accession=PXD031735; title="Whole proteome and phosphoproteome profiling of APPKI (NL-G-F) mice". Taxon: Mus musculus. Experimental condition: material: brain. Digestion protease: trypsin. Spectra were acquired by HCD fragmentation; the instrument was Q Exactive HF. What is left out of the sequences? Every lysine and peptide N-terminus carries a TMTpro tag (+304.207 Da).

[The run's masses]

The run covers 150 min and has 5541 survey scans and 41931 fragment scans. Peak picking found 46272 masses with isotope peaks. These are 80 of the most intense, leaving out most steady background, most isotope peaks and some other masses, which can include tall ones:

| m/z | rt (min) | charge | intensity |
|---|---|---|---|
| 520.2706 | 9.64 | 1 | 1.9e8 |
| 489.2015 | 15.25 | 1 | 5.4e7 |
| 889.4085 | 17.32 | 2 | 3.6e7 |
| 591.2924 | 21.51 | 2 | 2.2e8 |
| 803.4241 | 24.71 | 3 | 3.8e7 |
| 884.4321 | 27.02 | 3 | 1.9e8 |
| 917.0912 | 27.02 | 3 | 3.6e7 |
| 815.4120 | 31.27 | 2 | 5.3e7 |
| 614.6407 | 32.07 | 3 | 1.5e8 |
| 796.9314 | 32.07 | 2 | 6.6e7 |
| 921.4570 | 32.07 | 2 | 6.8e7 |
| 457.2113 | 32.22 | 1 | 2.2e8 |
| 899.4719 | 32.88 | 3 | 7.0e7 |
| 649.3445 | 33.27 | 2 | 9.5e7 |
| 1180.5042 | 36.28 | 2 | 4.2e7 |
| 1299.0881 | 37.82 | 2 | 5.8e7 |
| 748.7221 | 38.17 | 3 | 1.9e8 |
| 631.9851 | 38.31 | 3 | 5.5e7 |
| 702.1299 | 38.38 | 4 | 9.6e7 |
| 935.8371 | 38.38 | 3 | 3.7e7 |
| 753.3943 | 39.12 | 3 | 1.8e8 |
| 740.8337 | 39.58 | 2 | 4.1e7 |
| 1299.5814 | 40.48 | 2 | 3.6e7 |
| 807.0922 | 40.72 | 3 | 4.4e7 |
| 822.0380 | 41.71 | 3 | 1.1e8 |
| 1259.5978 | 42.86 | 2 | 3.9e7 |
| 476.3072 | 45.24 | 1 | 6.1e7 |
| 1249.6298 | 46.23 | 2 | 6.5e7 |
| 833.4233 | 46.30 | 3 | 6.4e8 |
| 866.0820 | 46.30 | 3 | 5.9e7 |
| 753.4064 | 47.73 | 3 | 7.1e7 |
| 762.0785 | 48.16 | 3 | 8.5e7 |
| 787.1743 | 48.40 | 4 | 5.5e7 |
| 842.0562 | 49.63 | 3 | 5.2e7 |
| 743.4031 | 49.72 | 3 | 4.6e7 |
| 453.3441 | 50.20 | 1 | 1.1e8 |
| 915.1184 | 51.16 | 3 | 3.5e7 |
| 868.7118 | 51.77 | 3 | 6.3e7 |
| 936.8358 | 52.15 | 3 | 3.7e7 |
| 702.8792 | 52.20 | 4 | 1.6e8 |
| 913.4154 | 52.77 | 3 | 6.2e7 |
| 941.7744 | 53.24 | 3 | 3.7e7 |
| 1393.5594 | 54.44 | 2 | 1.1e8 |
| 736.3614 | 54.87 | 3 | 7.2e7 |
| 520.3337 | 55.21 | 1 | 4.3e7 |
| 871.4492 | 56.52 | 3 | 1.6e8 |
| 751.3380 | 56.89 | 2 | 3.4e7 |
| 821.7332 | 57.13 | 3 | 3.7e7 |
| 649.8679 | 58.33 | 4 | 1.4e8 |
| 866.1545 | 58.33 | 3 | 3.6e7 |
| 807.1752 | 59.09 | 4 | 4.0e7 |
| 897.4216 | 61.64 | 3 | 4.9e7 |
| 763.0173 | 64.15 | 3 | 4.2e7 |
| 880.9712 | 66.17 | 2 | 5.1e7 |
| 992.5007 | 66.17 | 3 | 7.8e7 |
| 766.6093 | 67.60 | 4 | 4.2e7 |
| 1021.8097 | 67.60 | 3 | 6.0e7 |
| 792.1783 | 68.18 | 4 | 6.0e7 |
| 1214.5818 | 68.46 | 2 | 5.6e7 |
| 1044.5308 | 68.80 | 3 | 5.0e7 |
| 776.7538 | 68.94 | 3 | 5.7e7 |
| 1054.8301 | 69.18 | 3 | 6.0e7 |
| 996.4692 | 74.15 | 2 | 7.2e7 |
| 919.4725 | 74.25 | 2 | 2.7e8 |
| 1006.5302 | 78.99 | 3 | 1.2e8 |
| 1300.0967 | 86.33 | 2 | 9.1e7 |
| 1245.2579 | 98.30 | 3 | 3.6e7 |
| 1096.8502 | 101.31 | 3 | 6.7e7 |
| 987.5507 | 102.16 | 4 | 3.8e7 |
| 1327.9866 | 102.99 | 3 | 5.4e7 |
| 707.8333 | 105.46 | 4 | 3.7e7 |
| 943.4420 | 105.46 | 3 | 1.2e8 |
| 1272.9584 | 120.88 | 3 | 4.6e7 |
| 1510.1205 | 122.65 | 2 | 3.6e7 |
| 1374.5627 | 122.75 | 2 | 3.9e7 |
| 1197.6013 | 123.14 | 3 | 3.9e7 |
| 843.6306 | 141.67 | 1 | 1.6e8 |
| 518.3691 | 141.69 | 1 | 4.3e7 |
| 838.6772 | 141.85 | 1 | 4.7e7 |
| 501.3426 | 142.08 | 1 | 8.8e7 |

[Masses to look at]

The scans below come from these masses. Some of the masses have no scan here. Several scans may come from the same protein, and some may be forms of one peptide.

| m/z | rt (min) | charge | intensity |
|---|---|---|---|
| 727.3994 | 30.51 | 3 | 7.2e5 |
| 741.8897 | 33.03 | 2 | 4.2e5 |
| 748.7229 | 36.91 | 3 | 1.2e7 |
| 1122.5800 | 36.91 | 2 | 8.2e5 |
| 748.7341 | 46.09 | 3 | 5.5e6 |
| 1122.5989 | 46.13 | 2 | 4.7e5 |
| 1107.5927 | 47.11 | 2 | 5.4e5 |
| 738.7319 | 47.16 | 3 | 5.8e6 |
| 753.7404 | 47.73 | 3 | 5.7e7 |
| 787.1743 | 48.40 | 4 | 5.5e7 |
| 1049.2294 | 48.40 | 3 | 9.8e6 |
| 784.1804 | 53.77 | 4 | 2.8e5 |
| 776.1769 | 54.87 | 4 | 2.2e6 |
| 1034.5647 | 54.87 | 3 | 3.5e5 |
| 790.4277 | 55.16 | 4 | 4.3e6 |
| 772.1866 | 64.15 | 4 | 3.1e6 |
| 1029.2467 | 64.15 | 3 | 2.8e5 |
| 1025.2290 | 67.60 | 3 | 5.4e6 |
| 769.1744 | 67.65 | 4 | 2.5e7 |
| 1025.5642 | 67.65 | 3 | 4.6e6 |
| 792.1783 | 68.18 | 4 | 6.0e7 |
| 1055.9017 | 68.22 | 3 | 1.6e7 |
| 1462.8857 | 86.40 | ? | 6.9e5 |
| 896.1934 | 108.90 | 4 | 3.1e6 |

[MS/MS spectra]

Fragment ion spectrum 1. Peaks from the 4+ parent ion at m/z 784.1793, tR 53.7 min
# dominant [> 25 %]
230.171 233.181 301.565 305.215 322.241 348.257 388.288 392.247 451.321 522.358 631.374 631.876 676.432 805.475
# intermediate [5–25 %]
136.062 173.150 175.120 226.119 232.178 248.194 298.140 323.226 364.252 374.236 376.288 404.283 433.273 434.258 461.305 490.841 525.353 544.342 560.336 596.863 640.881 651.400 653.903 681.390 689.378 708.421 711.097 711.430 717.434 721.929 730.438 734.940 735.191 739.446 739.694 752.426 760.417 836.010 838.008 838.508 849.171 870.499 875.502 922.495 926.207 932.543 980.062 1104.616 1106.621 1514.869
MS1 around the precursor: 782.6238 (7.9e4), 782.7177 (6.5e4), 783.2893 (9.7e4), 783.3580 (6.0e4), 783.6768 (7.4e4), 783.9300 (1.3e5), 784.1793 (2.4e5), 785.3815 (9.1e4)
Call: SPAEAKS[+79.9663]PATVKS[+79.9663]PGEAK selected as M+2, almost certain, 99%
Protein: Neurofilament heavy polypeptide (Nefh, P19246)
Matched peaks:
| m/z | ion |
|---|---|
| 298.14 | int. PAE |
| 305.22 | cleaved tag |
| 364.25 | a1 |
| 392.25 | b1 |
| 451.32 | y1 |
| 461.31 | a2 |
| 522.36 | y2 |
| 560.34 | b3 |
| 596.86 | b6^2+ |
| 631.37 | b7-H3PO4^2+ |
| 631.88 | b7-H3PO4^2+ isotope |
| 651.40 | y3 |
| 653.90 | y7-H3PO4^2+ |
| 689.38 | b4 |
| 708.42 | y4 |
| 752.43 | y8^2+ |
| 760.42 | b5 |
| 805.48 | y5 |
| 838.01 | y11-H3PO4^2+ |
| 838.51 | y11-H3PO4^2+ isotope |

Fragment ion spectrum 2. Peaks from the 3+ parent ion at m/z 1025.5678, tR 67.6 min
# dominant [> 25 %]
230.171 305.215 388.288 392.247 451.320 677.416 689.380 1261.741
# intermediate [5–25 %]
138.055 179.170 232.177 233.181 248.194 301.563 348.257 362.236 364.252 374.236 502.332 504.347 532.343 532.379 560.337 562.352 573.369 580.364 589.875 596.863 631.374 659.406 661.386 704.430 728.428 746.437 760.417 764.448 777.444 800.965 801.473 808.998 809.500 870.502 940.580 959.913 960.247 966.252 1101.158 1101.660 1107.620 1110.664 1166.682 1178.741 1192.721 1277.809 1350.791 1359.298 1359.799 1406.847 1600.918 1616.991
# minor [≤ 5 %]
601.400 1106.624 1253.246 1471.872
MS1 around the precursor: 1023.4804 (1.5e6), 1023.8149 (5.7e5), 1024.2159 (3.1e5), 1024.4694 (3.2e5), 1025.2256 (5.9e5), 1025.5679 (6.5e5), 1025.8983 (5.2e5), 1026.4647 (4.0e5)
Call: SPAEAKS[+79.9663]PIEVKS[+79.9663]PEK selected as M+1, almost certain, 99%
Protein: Neurofilament heavy polypeptide (Nefh, P19246)
Matched peaks:
| m/z | ion |
|---|---|
| 305.22 | cleaved tag |
| 364.25 | a1 |
| 392.25 | b1 |
| 451.32 | y1 |
| 504.35 | int. AK |
| 532.34 | a3 |
| 532.38 | int. VK |
| 560.34 | b3 |
| 562.35 | y2-H2O |
| 580.36 | y2 |
| 589.88 | y5-H3PO4^2+ |
| 596.86 | b6^2+ |
| 631.37 | b7-H3PO4^2+ |
| 659.41 | y3-H2O |
| 661.39 | a4 |
| 677.42 | y3 |
| 689.38 | b4 |
| 704.43 | int. AEAK |
| 746.44 | y4-H3PO4 |
| 760.42 | b5 |
| 800.97 | b10-H3PO4^2+ |
| 801.47 | b10-H3PO4^2+ isotope |
| 809.00 | y9-H3PO4^2+ |
| 809.50 | y9-H3PO4^2+ isotope |
| 1106.62 | b12-H2O^2+ |
| 1178.74 | y5-H3PO4 |
| 1192.72 | b6 |
| 1261.74 | b7-H3PO4 |
| 1277.81 | y6-H3PO4 |
| 1406.85 | y7-H3PO4 |
| 1471.87 | b9-H3PO4 |
| 1600.92 | b10-H3PO4 |
| 1616.99 | y9-H3PO4 |

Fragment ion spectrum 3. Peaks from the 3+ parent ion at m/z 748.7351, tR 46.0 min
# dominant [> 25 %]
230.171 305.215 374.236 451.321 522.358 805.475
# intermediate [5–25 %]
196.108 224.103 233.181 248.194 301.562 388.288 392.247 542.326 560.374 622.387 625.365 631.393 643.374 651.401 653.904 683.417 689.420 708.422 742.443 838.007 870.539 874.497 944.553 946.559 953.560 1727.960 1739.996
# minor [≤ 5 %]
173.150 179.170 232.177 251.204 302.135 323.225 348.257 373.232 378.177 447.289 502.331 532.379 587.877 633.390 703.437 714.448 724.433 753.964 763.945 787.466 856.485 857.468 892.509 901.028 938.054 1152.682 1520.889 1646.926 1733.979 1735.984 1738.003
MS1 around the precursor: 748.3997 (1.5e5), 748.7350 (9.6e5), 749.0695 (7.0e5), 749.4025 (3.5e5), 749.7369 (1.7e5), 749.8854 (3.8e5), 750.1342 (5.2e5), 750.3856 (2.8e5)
Call: S[+79.9663]PATVKS[+79.9663]PGEAK, almost certain, 99%
Protein: Neurofilament heavy polypeptide (Nefh, P19246)
Matched peaks:
| m/z | ion |
|---|---|
| 305.22 | cleaved tag |
| 451.32 | y1 |
| 522.36 | y2 |
| 542.33 | b3-H3PO4 |
| 587.88 | b6-H3PO4^2+ |
| 633.39 | y3-H2O |
| 643.37 | b4-H3PO4 |
| 651.40 | y3 |
| 653.90 | y7-H3PO4^2+ |
| 703.44 | y8-H3PO4^2+ |
| 708.42 | y4 |
| 742.44 | b5-H3PO4 |
| 753.96 | y9-H3PO4^2+ |
| 787.47 | y5-H2O |
| 805.48 | y5 |
| 838.01 | y11-H3PO4^2+ |
| 874.50 | y6-H3PO4 |

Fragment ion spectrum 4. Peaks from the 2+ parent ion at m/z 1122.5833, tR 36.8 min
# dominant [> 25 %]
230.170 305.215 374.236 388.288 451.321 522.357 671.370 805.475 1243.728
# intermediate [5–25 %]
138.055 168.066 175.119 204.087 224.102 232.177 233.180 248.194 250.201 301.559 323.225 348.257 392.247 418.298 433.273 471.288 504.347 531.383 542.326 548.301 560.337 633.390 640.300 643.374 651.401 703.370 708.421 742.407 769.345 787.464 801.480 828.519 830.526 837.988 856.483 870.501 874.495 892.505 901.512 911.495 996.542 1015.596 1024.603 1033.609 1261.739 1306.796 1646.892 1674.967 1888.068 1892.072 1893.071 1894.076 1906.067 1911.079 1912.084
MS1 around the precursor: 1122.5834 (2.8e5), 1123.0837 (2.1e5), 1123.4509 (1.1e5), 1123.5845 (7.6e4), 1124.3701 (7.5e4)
Call: S[+79.9663]PAEAKS[+79.9663]PGEAK, almost certain, 99%
Protein: Neurofilament heavy polypeptide (Nefh, P19246)
Matched peaks:
| m/z | ion |
|---|---|
| 305.22 | cleaved tag |
| 451.32 | y1 |
| 471.29 | b2-H3PO4 |
| 504.35 | y2-H2O |
| 522.36 | y2 |
| 542.33 | b3-H3PO4 |
| 633.39 | y3-H2O |
| 640.30 | b3 |
| 651.40 | y3 |
| 671.37 | b4-H3PO4 |
| 708.42 | y4 |
| 742.41 | b5-H3PO4 |
| 769.35 | b4 |
| 787.46 | y5-H2O |
| 801.48 | int. PAEAK |
| 805.48 | y5 |
| 837.99 | y11-H3PO4^2+ |
| 874.50 | y6-H3PO4 |
| 1306.80 | y7-H3PO4 |
| 1674.97 | y11-H3PO4 |

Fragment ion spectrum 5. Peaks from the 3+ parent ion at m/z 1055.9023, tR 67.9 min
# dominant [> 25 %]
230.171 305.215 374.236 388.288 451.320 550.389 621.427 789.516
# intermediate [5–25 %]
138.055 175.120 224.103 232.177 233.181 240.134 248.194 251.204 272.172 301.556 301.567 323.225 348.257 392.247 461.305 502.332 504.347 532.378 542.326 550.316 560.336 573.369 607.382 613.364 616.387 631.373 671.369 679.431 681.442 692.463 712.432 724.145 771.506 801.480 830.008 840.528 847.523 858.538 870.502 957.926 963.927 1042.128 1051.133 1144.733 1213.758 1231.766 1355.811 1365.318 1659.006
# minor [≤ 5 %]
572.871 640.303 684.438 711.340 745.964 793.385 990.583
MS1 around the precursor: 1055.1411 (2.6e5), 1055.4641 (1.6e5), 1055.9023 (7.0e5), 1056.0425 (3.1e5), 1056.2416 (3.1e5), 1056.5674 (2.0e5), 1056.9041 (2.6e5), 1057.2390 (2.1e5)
Call: S[+79.9663]PAAVKS[+79.9663]PAEAKS[+79.9663]PAAVK, highly likely, 90%
Protein: Neurofilament heavy polypeptide (Nefh, P19246)
Matched peaks:
| m/z | ion |
|---|---|
| 240.13 | int. PAA |
| 305.22 | cleaved tag |
| 451.32 | y1 |
| 532.38 | y2-H2O |
| 542.33 | b3-H3PO4 |
| 550.39 | y2 |
| 572.87 | b6-H3PO4^2+ |
| 613.36 | b4-H3PO4 |
| 621.43 | y3 |
| 640.30 | b3 |
| 681.44 | y8-H3PO4^2+ |
| 692.46 | y4 |
| 711.34 | b4 |
| 712.43 | b5-H3PO4 |
| 745.96 | y9-H3PO4^2+ |
| 771.51 | int. PAAVK |
| 789.52 | y5 |
| 801.48 | int. PAEAK |
| 830.01 | y11-H3PO4^2+ |
| 858.54 | y6-H3PO4 |
| 1144.73 | b6-H3PO4 |
| 1659.01 | y11-H3PO4 |

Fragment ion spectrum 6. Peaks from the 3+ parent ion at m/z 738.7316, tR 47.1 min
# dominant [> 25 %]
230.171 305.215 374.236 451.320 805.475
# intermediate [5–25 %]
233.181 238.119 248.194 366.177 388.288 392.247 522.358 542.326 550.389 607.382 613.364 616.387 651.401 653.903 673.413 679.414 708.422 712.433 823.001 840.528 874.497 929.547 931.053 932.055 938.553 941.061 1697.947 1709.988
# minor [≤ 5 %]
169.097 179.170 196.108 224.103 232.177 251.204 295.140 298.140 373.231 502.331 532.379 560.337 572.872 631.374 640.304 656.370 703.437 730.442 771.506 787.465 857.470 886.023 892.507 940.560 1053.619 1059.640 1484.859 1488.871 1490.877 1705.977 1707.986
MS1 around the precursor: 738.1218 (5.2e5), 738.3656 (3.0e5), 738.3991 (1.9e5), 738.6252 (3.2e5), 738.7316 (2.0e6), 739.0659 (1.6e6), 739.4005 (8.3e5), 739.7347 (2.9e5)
Call: S[+79.9663]PAAVKS[+79.9663]PGEAK, almost certain, 99%
Protein: Neurofilament heavy polypeptide (Nefh, P19246)
Matched peaks:
| m/z | ion |
|---|---|
| 305.22 | cleaved tag |
| 451.32 | y1 |
| 522.36 | y2 |
| 542.33 | b3-H3PO4 |
| 572.87 | b6-H3PO4^2+ |
| 613.36 | b4-H3PO4 |
| 640.30 | b3 |
| 651.40 | y3 |
| 653.90 | y7-H3PO4^2+ |
| 656.37 | b7-H3PO4^2+ |
| 703.44 | y8-H3PO4^2+ |
| 708.42 | y4 |
| 712.43 | b5-H3PO4 |
| 771.51 | int. PAAVK |
| 787.47 | y5-H2O |
| 805.48 | y5 |
| 823.00 | y11-H3PO4^2+ |
| 874.50 | y6-H3PO4 |

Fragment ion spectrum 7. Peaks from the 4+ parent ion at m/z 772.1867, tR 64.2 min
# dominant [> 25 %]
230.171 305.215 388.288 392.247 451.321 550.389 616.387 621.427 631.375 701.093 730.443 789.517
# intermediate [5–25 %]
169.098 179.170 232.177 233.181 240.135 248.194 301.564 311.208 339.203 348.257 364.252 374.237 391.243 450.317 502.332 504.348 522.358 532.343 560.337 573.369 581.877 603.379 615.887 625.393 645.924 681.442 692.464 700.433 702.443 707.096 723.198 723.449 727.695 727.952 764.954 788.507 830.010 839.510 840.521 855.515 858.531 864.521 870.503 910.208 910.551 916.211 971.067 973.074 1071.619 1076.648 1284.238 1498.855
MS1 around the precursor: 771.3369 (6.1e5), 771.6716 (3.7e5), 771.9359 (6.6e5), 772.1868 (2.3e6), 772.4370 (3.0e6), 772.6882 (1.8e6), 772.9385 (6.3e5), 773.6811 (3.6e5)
Relative to scan 5, this peptide measures about 79.97 Da lighter. Shared peaks include that scan's y1, y2, y3, y4 and y5. Moved by the same mass: that scan's b3 to 560.34, b4 to 631.38.
Call: SPAAVKS[+79.9663]PAEAKS[+79.9663]PAAVK, almost certain, 99%
Protein: Neurofilament heavy polypeptide (Nefh, P19246)
Matched peaks:
| m/z | ion |
|---|---|
| 169.10 | int. PA |
| 240.14 | int. PAA |
| 305.22 | cleaved tag |
| 339.20 | int. PAAV |
| 364.25 | a1 |
| 392.25 | b1 |
| 451.32 | y1 |
| 504.35 | int. AK |
| 532.34 | a3 |
| 550.39 | y2 |
| 560.34 | b3 |
| 573.37 | b6-NH3^2+ |
| 581.88 | b6^2+ |
| 603.38 | a4 |
| 616.39 | b7-H3PO4^2+ |
| 621.43 | y3 |
| 631.38 | b4 |
| 645.92 | y7-H3PO4^2+ |
| 681.44 | y8-H3PO4^2+ |
| 692.46 | y4 |
| 700.43 | b9-H3PO4^2+ |
| 702.44 | a5 |
| 730.44 | b5 |
| 764.95 | b10-H3PO4^2+ |
| 789.52 | y5 |
| 830.01 | y11-H3PO4^2+ |
| 858.53 | y6-H3PO4 |

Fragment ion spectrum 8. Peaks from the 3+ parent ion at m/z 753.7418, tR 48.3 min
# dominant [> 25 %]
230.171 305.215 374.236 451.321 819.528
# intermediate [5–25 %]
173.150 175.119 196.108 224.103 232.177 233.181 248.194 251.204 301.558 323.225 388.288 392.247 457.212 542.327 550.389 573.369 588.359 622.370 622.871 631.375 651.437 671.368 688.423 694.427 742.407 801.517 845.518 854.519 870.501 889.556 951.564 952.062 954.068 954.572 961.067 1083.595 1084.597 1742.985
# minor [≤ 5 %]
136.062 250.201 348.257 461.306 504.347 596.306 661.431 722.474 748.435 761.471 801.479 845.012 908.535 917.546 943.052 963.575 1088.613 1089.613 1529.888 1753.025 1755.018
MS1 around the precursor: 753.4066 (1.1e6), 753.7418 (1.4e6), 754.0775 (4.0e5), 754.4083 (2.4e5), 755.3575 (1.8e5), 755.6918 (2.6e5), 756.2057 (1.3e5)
Call: S[+79.9663]PAEAKS[+79.9663]PATVK selected as M+1, almost certain, 99%
Protein: Neurofilament heavy polypeptide (Nefh, P19246)
Matched peaks:
| m/z | ion |
|---|---|
| 305.22 | cleaved tag |
| 451.32 | y1 |
| 542.33 | b3-H3PO4 |
| 550.39 | y2 |
| 651.44 | y3 |
| 671.37 | b4-H3PO4 |
| 722.47 | y4 |
| 742.41 | b5-H3PO4 |
| 801.48 | int. PAEAK |
| 801.52 | y5-H2O |
| 819.53 | y5 |
| 845.01 | y11-H3PO4^2+ |
| 845.52 | y11-H3PO4^2+ isotope |

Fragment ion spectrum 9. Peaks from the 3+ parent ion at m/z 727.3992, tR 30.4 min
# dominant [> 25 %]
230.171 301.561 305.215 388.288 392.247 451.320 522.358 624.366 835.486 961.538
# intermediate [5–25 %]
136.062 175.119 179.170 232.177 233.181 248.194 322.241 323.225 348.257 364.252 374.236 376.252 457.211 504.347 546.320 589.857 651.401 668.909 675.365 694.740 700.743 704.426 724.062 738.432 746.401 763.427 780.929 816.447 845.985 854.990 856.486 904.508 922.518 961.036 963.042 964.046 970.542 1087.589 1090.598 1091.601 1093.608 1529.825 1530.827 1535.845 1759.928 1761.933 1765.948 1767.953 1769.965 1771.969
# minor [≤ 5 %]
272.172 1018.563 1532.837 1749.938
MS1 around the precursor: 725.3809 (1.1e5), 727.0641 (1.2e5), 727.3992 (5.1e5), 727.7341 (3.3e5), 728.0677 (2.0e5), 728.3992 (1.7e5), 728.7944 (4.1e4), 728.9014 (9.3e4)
Call: SPGEAKS[+79.9663]PSEAK, almost certain, 99%
Protein: Neurofilament heavy polypeptide (Nefh, P19246)
Matched peaks:
| m/z | ion |
|---|---|
| 305.22 | cleaved tag |
| 364.25 | a1 |
| 392.25 | b1 |
| 451.32 | y1 |
| 504.35 | y2-H2O |
| 522.36 | y2 |
| 546.32 | b3 |
| 589.86 | b6^2+ |
| 624.37 | b7-H3PO4^2+ |
| 651.40 | y3 |
| 668.91 | y7-H3PO4^2+ |
| 675.37 | b4 |
| 694.74 | prec-H3PO4^3+ |
| 704.43 | y8-H3PO4^2+ |
| 738.43 | y4 |
| 746.40 | b5 |
| 780.93 | b10-H3PO4^2+ |
| 816.45 | b11-H3PO4^2+ |
| 835.49 | y5 |
| 845.99 | y11-H3PO4^2+ |
| 904.51 | y6-H3PO4 |
| 1090.60 | prec^2+ |

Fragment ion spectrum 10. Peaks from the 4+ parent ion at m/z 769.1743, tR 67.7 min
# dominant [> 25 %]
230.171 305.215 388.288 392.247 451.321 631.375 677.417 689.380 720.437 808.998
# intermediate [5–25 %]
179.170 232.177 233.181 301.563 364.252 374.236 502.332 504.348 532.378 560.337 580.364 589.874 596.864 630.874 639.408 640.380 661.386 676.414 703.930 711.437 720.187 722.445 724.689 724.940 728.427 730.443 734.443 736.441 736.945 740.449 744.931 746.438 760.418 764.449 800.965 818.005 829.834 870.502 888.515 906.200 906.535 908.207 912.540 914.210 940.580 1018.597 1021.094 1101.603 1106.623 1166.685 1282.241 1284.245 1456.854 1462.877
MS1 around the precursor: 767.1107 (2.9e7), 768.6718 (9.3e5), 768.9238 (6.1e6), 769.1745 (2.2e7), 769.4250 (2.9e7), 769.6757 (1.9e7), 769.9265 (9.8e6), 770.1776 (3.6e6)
Call: SPAEAKS[+79.9663]PIEVKS[+79.9663]PEK, almost certain, 99%
Protein: Neurofilament heavy polypeptide (Nefh, P19246)
Matched peaks:
| m/z | ion |
|---|---|
| 305.22 | cleaved tag |
| 364.25 | a1 |
| 392.25 | b1 |
| 451.32 | y1 |
| 504.35 | int. AK |
| 532.38 | int. VK |
| 560.34 | b3 |
| 580.36 | y2 |
| 589.87 | y5-H3PO4^2+ |
| 596.86 | b6^2+ |
| 631.38 | b7-H3PO4^2+ |
| 639.41 | y6-H3PO4^2+ |
| 661.39 | a4 |
| 677.42 | y3 |
| 689.38 | b4 |
| 703.93 | y7-H3PO4^2+ |
| 736.44 | b9-H3PO4^2+ |
| 736.95 | b9-H3PO4^2+ isotope |
| 746.44 | y4-H3PO4 |
| 760.42 | b5 |
| 800.97 | b10-H3PO4^2+ |
| 809.00 | y9-H3PO4^2+ |

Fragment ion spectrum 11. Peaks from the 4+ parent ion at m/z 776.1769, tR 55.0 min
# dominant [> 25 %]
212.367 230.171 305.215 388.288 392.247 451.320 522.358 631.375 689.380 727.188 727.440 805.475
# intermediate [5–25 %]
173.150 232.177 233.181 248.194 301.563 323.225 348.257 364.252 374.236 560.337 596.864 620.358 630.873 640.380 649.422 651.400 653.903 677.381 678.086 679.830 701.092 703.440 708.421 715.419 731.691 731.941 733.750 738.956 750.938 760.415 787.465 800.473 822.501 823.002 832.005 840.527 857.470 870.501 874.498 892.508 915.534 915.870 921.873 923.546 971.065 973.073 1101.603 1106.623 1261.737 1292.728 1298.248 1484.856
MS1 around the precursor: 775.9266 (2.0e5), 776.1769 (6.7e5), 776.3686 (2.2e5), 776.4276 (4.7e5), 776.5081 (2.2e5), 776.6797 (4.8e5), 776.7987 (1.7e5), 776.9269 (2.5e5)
Against scan 6, the neutral mass is about 887.51 Da heavier. Shared peaks include that scan's y1, y2, y3, y4 and y5.
Call: SPAEAKS[+79.9663]PAAVKS[+79.9663]PGEAK, almost certain, 99%
Protein: Neurofilament heavy polypeptide (Nefh, P19246)
Matched peaks:
| m/z | ion |
|---|---|
| 305.22 | cleaved tag |
| 364.25 | a1 |
| 392.25 | b1 |
| 451.32 | y1 |
| 522.36 | y2 |
| 560.34 | b3 |
| 596.86 | b6^2+ |
| 631.38 | b7-H3PO4^2+ |
| 651.40 | y3 |
| 653.90 | y7-H3PO4^2+ |
| 689.38 | b4 |
| 703.44 | y8-H3PO4^2+ |
| 708.42 | y4 |
| 715.42 | b9-H3PO4^2+ |
| 738.96 | y9-H3PO4^2+ |
| 750.94 | b10-H3PO4^2+ |
| 760.42 | b5 |
| 787.47 | y5-H2O |
| 800.47 | b11-H3PO4^2+ |
| 805.48 | y5 |
| 823.00 | y11-H3PO4^2+ |
| 874.50 | y6-H3PO4 |
| 1261.74 | b7-H3PO4 |

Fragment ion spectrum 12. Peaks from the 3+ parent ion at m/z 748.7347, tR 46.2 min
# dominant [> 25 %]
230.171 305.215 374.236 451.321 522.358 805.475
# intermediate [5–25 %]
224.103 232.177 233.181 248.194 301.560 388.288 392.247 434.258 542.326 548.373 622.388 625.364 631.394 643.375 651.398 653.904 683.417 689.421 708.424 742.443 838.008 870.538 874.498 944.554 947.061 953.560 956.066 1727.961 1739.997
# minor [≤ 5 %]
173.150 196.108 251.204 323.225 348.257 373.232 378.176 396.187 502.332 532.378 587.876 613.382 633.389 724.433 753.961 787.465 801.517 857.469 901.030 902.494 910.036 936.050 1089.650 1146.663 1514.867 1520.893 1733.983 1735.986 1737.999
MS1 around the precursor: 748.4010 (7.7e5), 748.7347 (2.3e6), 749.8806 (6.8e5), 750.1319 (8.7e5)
The same precursor as scan 3 and at about the same time. Recurring here: that scan's y1, y2, y3, y4 and y5.
Call: S[+79.9663]PATVKS[+79.9663]PGEAK, almost certain, 99%
Protein: Neurofilament heavy polypeptide (Nefh, P19246)
Matched peaks:
| m/z | ion |
|---|---|
| 305.22 | cleaved tag |
| 451.32 | y1 |
| 522.36 | y2 |
| 542.33 | b3-H3PO4 |
| 587.88 | b6-H3PO4^2+ |
| 633.39 | y3-H2O |
| 643.38 | b4-H3PO4 |
| 651.40 | y3 |
| 653.90 | y7-H3PO4^2+ |
| 708.42 | y4 |
| 742.44 | b5-H3PO4 |
| 753.96 | y9-H3PO4^2+ |
| 787.47 | y5-H2O |
| 801.52 | int. PATVK |
| 805.48 | y5 |
| 838.01 | y11-H3PO4^2+ |
| 874.50 | y6-H3PO4 |

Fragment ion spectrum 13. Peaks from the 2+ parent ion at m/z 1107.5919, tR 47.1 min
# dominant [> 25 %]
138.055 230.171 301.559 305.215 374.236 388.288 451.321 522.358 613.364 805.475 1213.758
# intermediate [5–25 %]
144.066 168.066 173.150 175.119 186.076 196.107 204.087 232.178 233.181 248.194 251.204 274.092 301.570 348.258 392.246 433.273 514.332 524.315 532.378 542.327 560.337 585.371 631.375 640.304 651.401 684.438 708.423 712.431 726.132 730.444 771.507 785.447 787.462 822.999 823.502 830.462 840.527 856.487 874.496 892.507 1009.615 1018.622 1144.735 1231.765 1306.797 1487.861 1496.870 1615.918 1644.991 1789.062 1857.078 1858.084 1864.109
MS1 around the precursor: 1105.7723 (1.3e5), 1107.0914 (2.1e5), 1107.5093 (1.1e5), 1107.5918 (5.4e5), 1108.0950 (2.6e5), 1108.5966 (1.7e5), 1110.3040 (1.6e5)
The same neutral mass as scan 6, in a different charge state and at about the same time. The peaks in common include that scan's b3, y1, y2, y3, y4 and y5.
Call: S[+79.9663]PAAVKS[+79.9663]PGEAK, almost certain, 99%
Protein: Neurofilament heavy polypeptide (Nefh, P19246)
Matched peaks:
| m/z | ion |
|---|---|
| 305.22 | cleaved tag |
| 451.32 | y1 |
| 522.36 | y2 |
| 542.33 | b3-H3PO4 |
| 613.36 | b4-H3PO4 |
| 640.30 | b3 |
| 651.40 | y3 |
| 708.42 | y4 |
| 712.43 | b5-H3PO4 |
| 771.51 | int. PAAVK |
| 787.46 | y5-H2O |
| 805.48 | y5 |
| 823.00 | y11-H3PO4^2+ |
| 823.50 | y11-H3PO4^2+ isotope |
| 874.50 | y6-H3PO4 |
| 1144.74 | b6-H3PO4 |
| 1306.80 | y7-H3PO4 |
| 1644.99 | y11-H3PO4 |

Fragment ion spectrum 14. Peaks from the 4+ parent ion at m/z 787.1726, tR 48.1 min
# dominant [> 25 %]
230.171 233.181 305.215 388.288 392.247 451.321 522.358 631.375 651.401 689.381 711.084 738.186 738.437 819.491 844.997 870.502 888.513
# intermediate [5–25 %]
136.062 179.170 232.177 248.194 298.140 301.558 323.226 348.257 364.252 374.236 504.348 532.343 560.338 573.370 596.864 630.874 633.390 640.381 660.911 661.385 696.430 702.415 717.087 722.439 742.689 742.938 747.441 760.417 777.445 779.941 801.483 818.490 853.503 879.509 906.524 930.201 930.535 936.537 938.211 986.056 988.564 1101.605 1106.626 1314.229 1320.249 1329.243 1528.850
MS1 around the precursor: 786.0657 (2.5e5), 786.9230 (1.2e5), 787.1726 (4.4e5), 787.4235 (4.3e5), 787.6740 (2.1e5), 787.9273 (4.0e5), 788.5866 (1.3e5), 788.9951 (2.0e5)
Call: SPAEAKS[+79.9663]PAEAKS[+79.9663]PAEAK, almost certain, 99%
Protein: Neurofilament heavy polypeptide (Nefh, P19246)
Matched peaks:
| m/z | ion |
|---|---|
| 298.14 | int. PAE |
| 305.22 | cleaved tag |
| 364.25 | a1 |
| 392.25 | b1 |
| 451.32 | y1 |
| 504.35 | y2-H2O |
| 522.36 | y2 |
| 532.34 | a3 |
| 560.34 | b3 |
| 596.86 | b6^2+ |
| 631.38 | b7-H3PO4^2+ |
| 633.39 | y3-H2O |
| 651.40 | y3 |
| 660.91 | y7-H3PO4^2+ |
| 661.39 | a4 |
| 689.38 | b4 |
| 696.43 | y8-H3PO4^2+ |
| 722.44 | y4 |
| 760.42 | b5 |
| 779.94 | b10-H3PO4^2+ |
| 801.48 | y5-H2O |
| 819.49 | y5 |
| 845.00 | y11-H3PO4^2+ |
| 888.51 | y6-H3PO4 |

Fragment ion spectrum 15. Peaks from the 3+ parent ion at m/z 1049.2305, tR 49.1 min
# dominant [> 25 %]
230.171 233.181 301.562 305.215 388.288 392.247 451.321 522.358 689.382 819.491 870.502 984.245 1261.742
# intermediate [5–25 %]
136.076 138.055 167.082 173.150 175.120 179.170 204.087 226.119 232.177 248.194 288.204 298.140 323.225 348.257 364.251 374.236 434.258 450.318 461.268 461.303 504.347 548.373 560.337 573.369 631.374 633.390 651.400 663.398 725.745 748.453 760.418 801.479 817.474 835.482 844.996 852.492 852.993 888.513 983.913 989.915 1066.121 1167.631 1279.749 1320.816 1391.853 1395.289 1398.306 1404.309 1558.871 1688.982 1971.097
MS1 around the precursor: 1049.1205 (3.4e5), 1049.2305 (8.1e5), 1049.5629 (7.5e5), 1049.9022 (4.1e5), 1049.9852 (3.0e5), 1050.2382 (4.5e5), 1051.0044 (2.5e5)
The same neutral mass as scan 14, in a different charge state. Recurring here: scan 14's b1, b3, b4, b5, y1, y2, y3 and y5.
Call: SPAEAKS[+79.9663]PAEAKS[+79.9663]PAEAK, almost certain, 99%
Protein: Neurofilament heavy polypeptide (Nefh, P19246)
Matched peaks:
| m/z | ion |
|---|---|
| 298.14 | int. PAE |
| 305.22 | cleaved tag |
| 364.25 | a1 |
| 392.25 | b1 |
| 451.32 | y1 |
| 461.30 | a2 |
| 504.35 | y2-H2O |
| 522.36 | y2 |
| 560.34 | b3 |
| 631.37 | b7-H3PO4^2+ |
| 633.39 | y3-H2O |
| 651.40 | y3 |
| 689.38 | b4 |
| 760.42 | b5 |
| 801.48 | y5-H2O |
| 819.49 | y5 |
| 845.00 | y11-H3PO4^2+ |
| 888.51 | y6-H3PO4 |
| 1261.74 | b7-H3PO4 |
| 1320.82 | y7-H3PO4 |
| 1391.85 | y8-H3PO4 |
| 1558.87 | b10-H3PO4 |
| 1688.98 | y11-H3PO4 |

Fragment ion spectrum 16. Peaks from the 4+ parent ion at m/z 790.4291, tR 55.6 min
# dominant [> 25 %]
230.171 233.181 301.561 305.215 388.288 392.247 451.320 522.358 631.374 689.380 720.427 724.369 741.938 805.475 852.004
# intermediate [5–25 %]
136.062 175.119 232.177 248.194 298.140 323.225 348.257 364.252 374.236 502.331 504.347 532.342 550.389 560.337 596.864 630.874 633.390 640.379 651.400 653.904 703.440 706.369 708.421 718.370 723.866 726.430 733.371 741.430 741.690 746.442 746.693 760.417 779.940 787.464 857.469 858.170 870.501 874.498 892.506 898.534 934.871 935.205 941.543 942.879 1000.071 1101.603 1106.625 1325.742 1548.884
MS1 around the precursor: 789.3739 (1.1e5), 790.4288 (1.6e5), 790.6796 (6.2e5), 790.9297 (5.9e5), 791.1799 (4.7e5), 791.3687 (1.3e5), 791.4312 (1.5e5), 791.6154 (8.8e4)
Call: SPAEPKS[+79.9663]PATVKS[+79.9663]PGEAK selected as M+1, more likely than not, 75% / SPAEPKSPAT[+79.9663]VKS[+79.9663]PGEAK selected as M+1, less likely, 20%
Protein: Neurofilament heavy polypeptide (Nefh, P19246)
Matched peaks, assuming the first:
| m/z | ion |
|---|---|
| 298.14 | int. PAE |
| 305.22 | cleaved tag |
| 364.25 | a1 |
| 392.25 | b1 |
| 451.32 | y1 |
| 504.35 | y2-H2O |
| 522.36 | y2 |
| 532.34 | a3 |
| 560.34 | b3 |
| 633.39 | y3-H2O |
| 651.40 | y3 |
| 653.90 | y7-H3PO4^2+ |
| 689.38 | b4 |
| 703.44 | y8-H3PO4^2+ |
| 708.42 | y4 |
| 787.46 | y5-H2O |
| 805.48 | y5 |
| 874.50 | y6-H3PO4 |

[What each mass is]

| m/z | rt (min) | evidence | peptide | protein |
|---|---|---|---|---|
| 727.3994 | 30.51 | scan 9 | SPGEAKS[+79.9663]PSEAK | Nefh |
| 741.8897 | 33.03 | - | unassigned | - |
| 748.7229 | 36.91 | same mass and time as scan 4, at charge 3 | S[+79.9663]PAEAKS[+79.9663]PGEAK | Nefh |
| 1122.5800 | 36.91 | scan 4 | S[+79.9663]PAEAKS[+79.9663]PGEAK | Nefh |
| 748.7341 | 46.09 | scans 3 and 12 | S[+79.9663]PATVKS[+79.9663]PGEAK | Nefh |
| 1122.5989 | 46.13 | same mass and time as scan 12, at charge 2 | S[+79.9663]PATVKS[+79.9663]PGEAK | Nefh |
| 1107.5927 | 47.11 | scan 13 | S[+79.9663]PAAVKS[+79.9663]PGEAK | Nefh |
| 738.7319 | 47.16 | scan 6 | S[+79.9663]PAAVKS[+79.9663]PGEAK | Nefh |
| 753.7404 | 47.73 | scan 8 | S[+79.9663]PAEAKS[+79.9663]PATVK selected as M+1 | Nefh |
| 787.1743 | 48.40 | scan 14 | SPAEAKS[+79.9663]PAEAKS[+79.9663]PAEAK | Nefh |
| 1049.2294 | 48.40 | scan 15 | SPAEAKS[+79.9663]PAEAKS[+79.9663]PAEAK | Nefh |
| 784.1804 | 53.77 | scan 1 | SPAEAKS[+79.9663]PATVKS[+79.9663]PGEAK selected as M+2 | Nefh |
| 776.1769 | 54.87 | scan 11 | SPAEAKS[+79.9663]PAAVKS[+79.9663]PGEAK | Nefh |
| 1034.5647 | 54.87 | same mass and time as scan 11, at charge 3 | SPAEAKS[+79.9663]PAAVKS[+79.9663]PGEAK | Nefh |
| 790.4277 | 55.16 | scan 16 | SPAEPKS[+79.9663]PATVKS[+79.9663]PGEAK selected as M+1 (site uncertain) | Nefh |
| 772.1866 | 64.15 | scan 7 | SPAAVKS[+79.9663]PAEAKS[+79.9663]PAAVK | Nefh |
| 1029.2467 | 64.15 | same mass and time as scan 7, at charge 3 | SPAAVKS[+79.9663]PAEAKS[+79.9663]PAAVK | Nefh |
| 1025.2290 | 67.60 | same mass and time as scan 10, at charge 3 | SPAEAKS[+79.9663]PIEVKS[+79.9663]PEK | Nefh |
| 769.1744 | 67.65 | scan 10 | SPAEAKS[+79.9663]PIEVKS[+79.9663]PEK | Nefh |
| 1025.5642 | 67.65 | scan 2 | SPAEAKS[+79.9663]PIEVKS[+79.9663]PEK selected as M+1 | Nefh |
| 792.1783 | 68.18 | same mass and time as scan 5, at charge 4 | S[+79.9663]PAAVKS[+79.9663]PAEAKS[+79.9663]PAAVK | Nefh |
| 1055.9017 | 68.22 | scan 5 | S[+79.9663]PAAVKS[+79.9663]PAEAKS[+79.9663]PAAVK | Nefh |
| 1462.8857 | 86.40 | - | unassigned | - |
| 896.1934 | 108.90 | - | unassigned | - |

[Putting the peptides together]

- Scans 1, 2, 3, 4, 5, 6, 7, 8, 9, 10, 11, 12, 13, 14, 15 and 16: 11 peptides of Neurofilament heavy polypeptide (Nefh, P19246). These scans cover residues 535-546, 577-618, 631-648, 721-744 and 757-772 of its 1090 residues.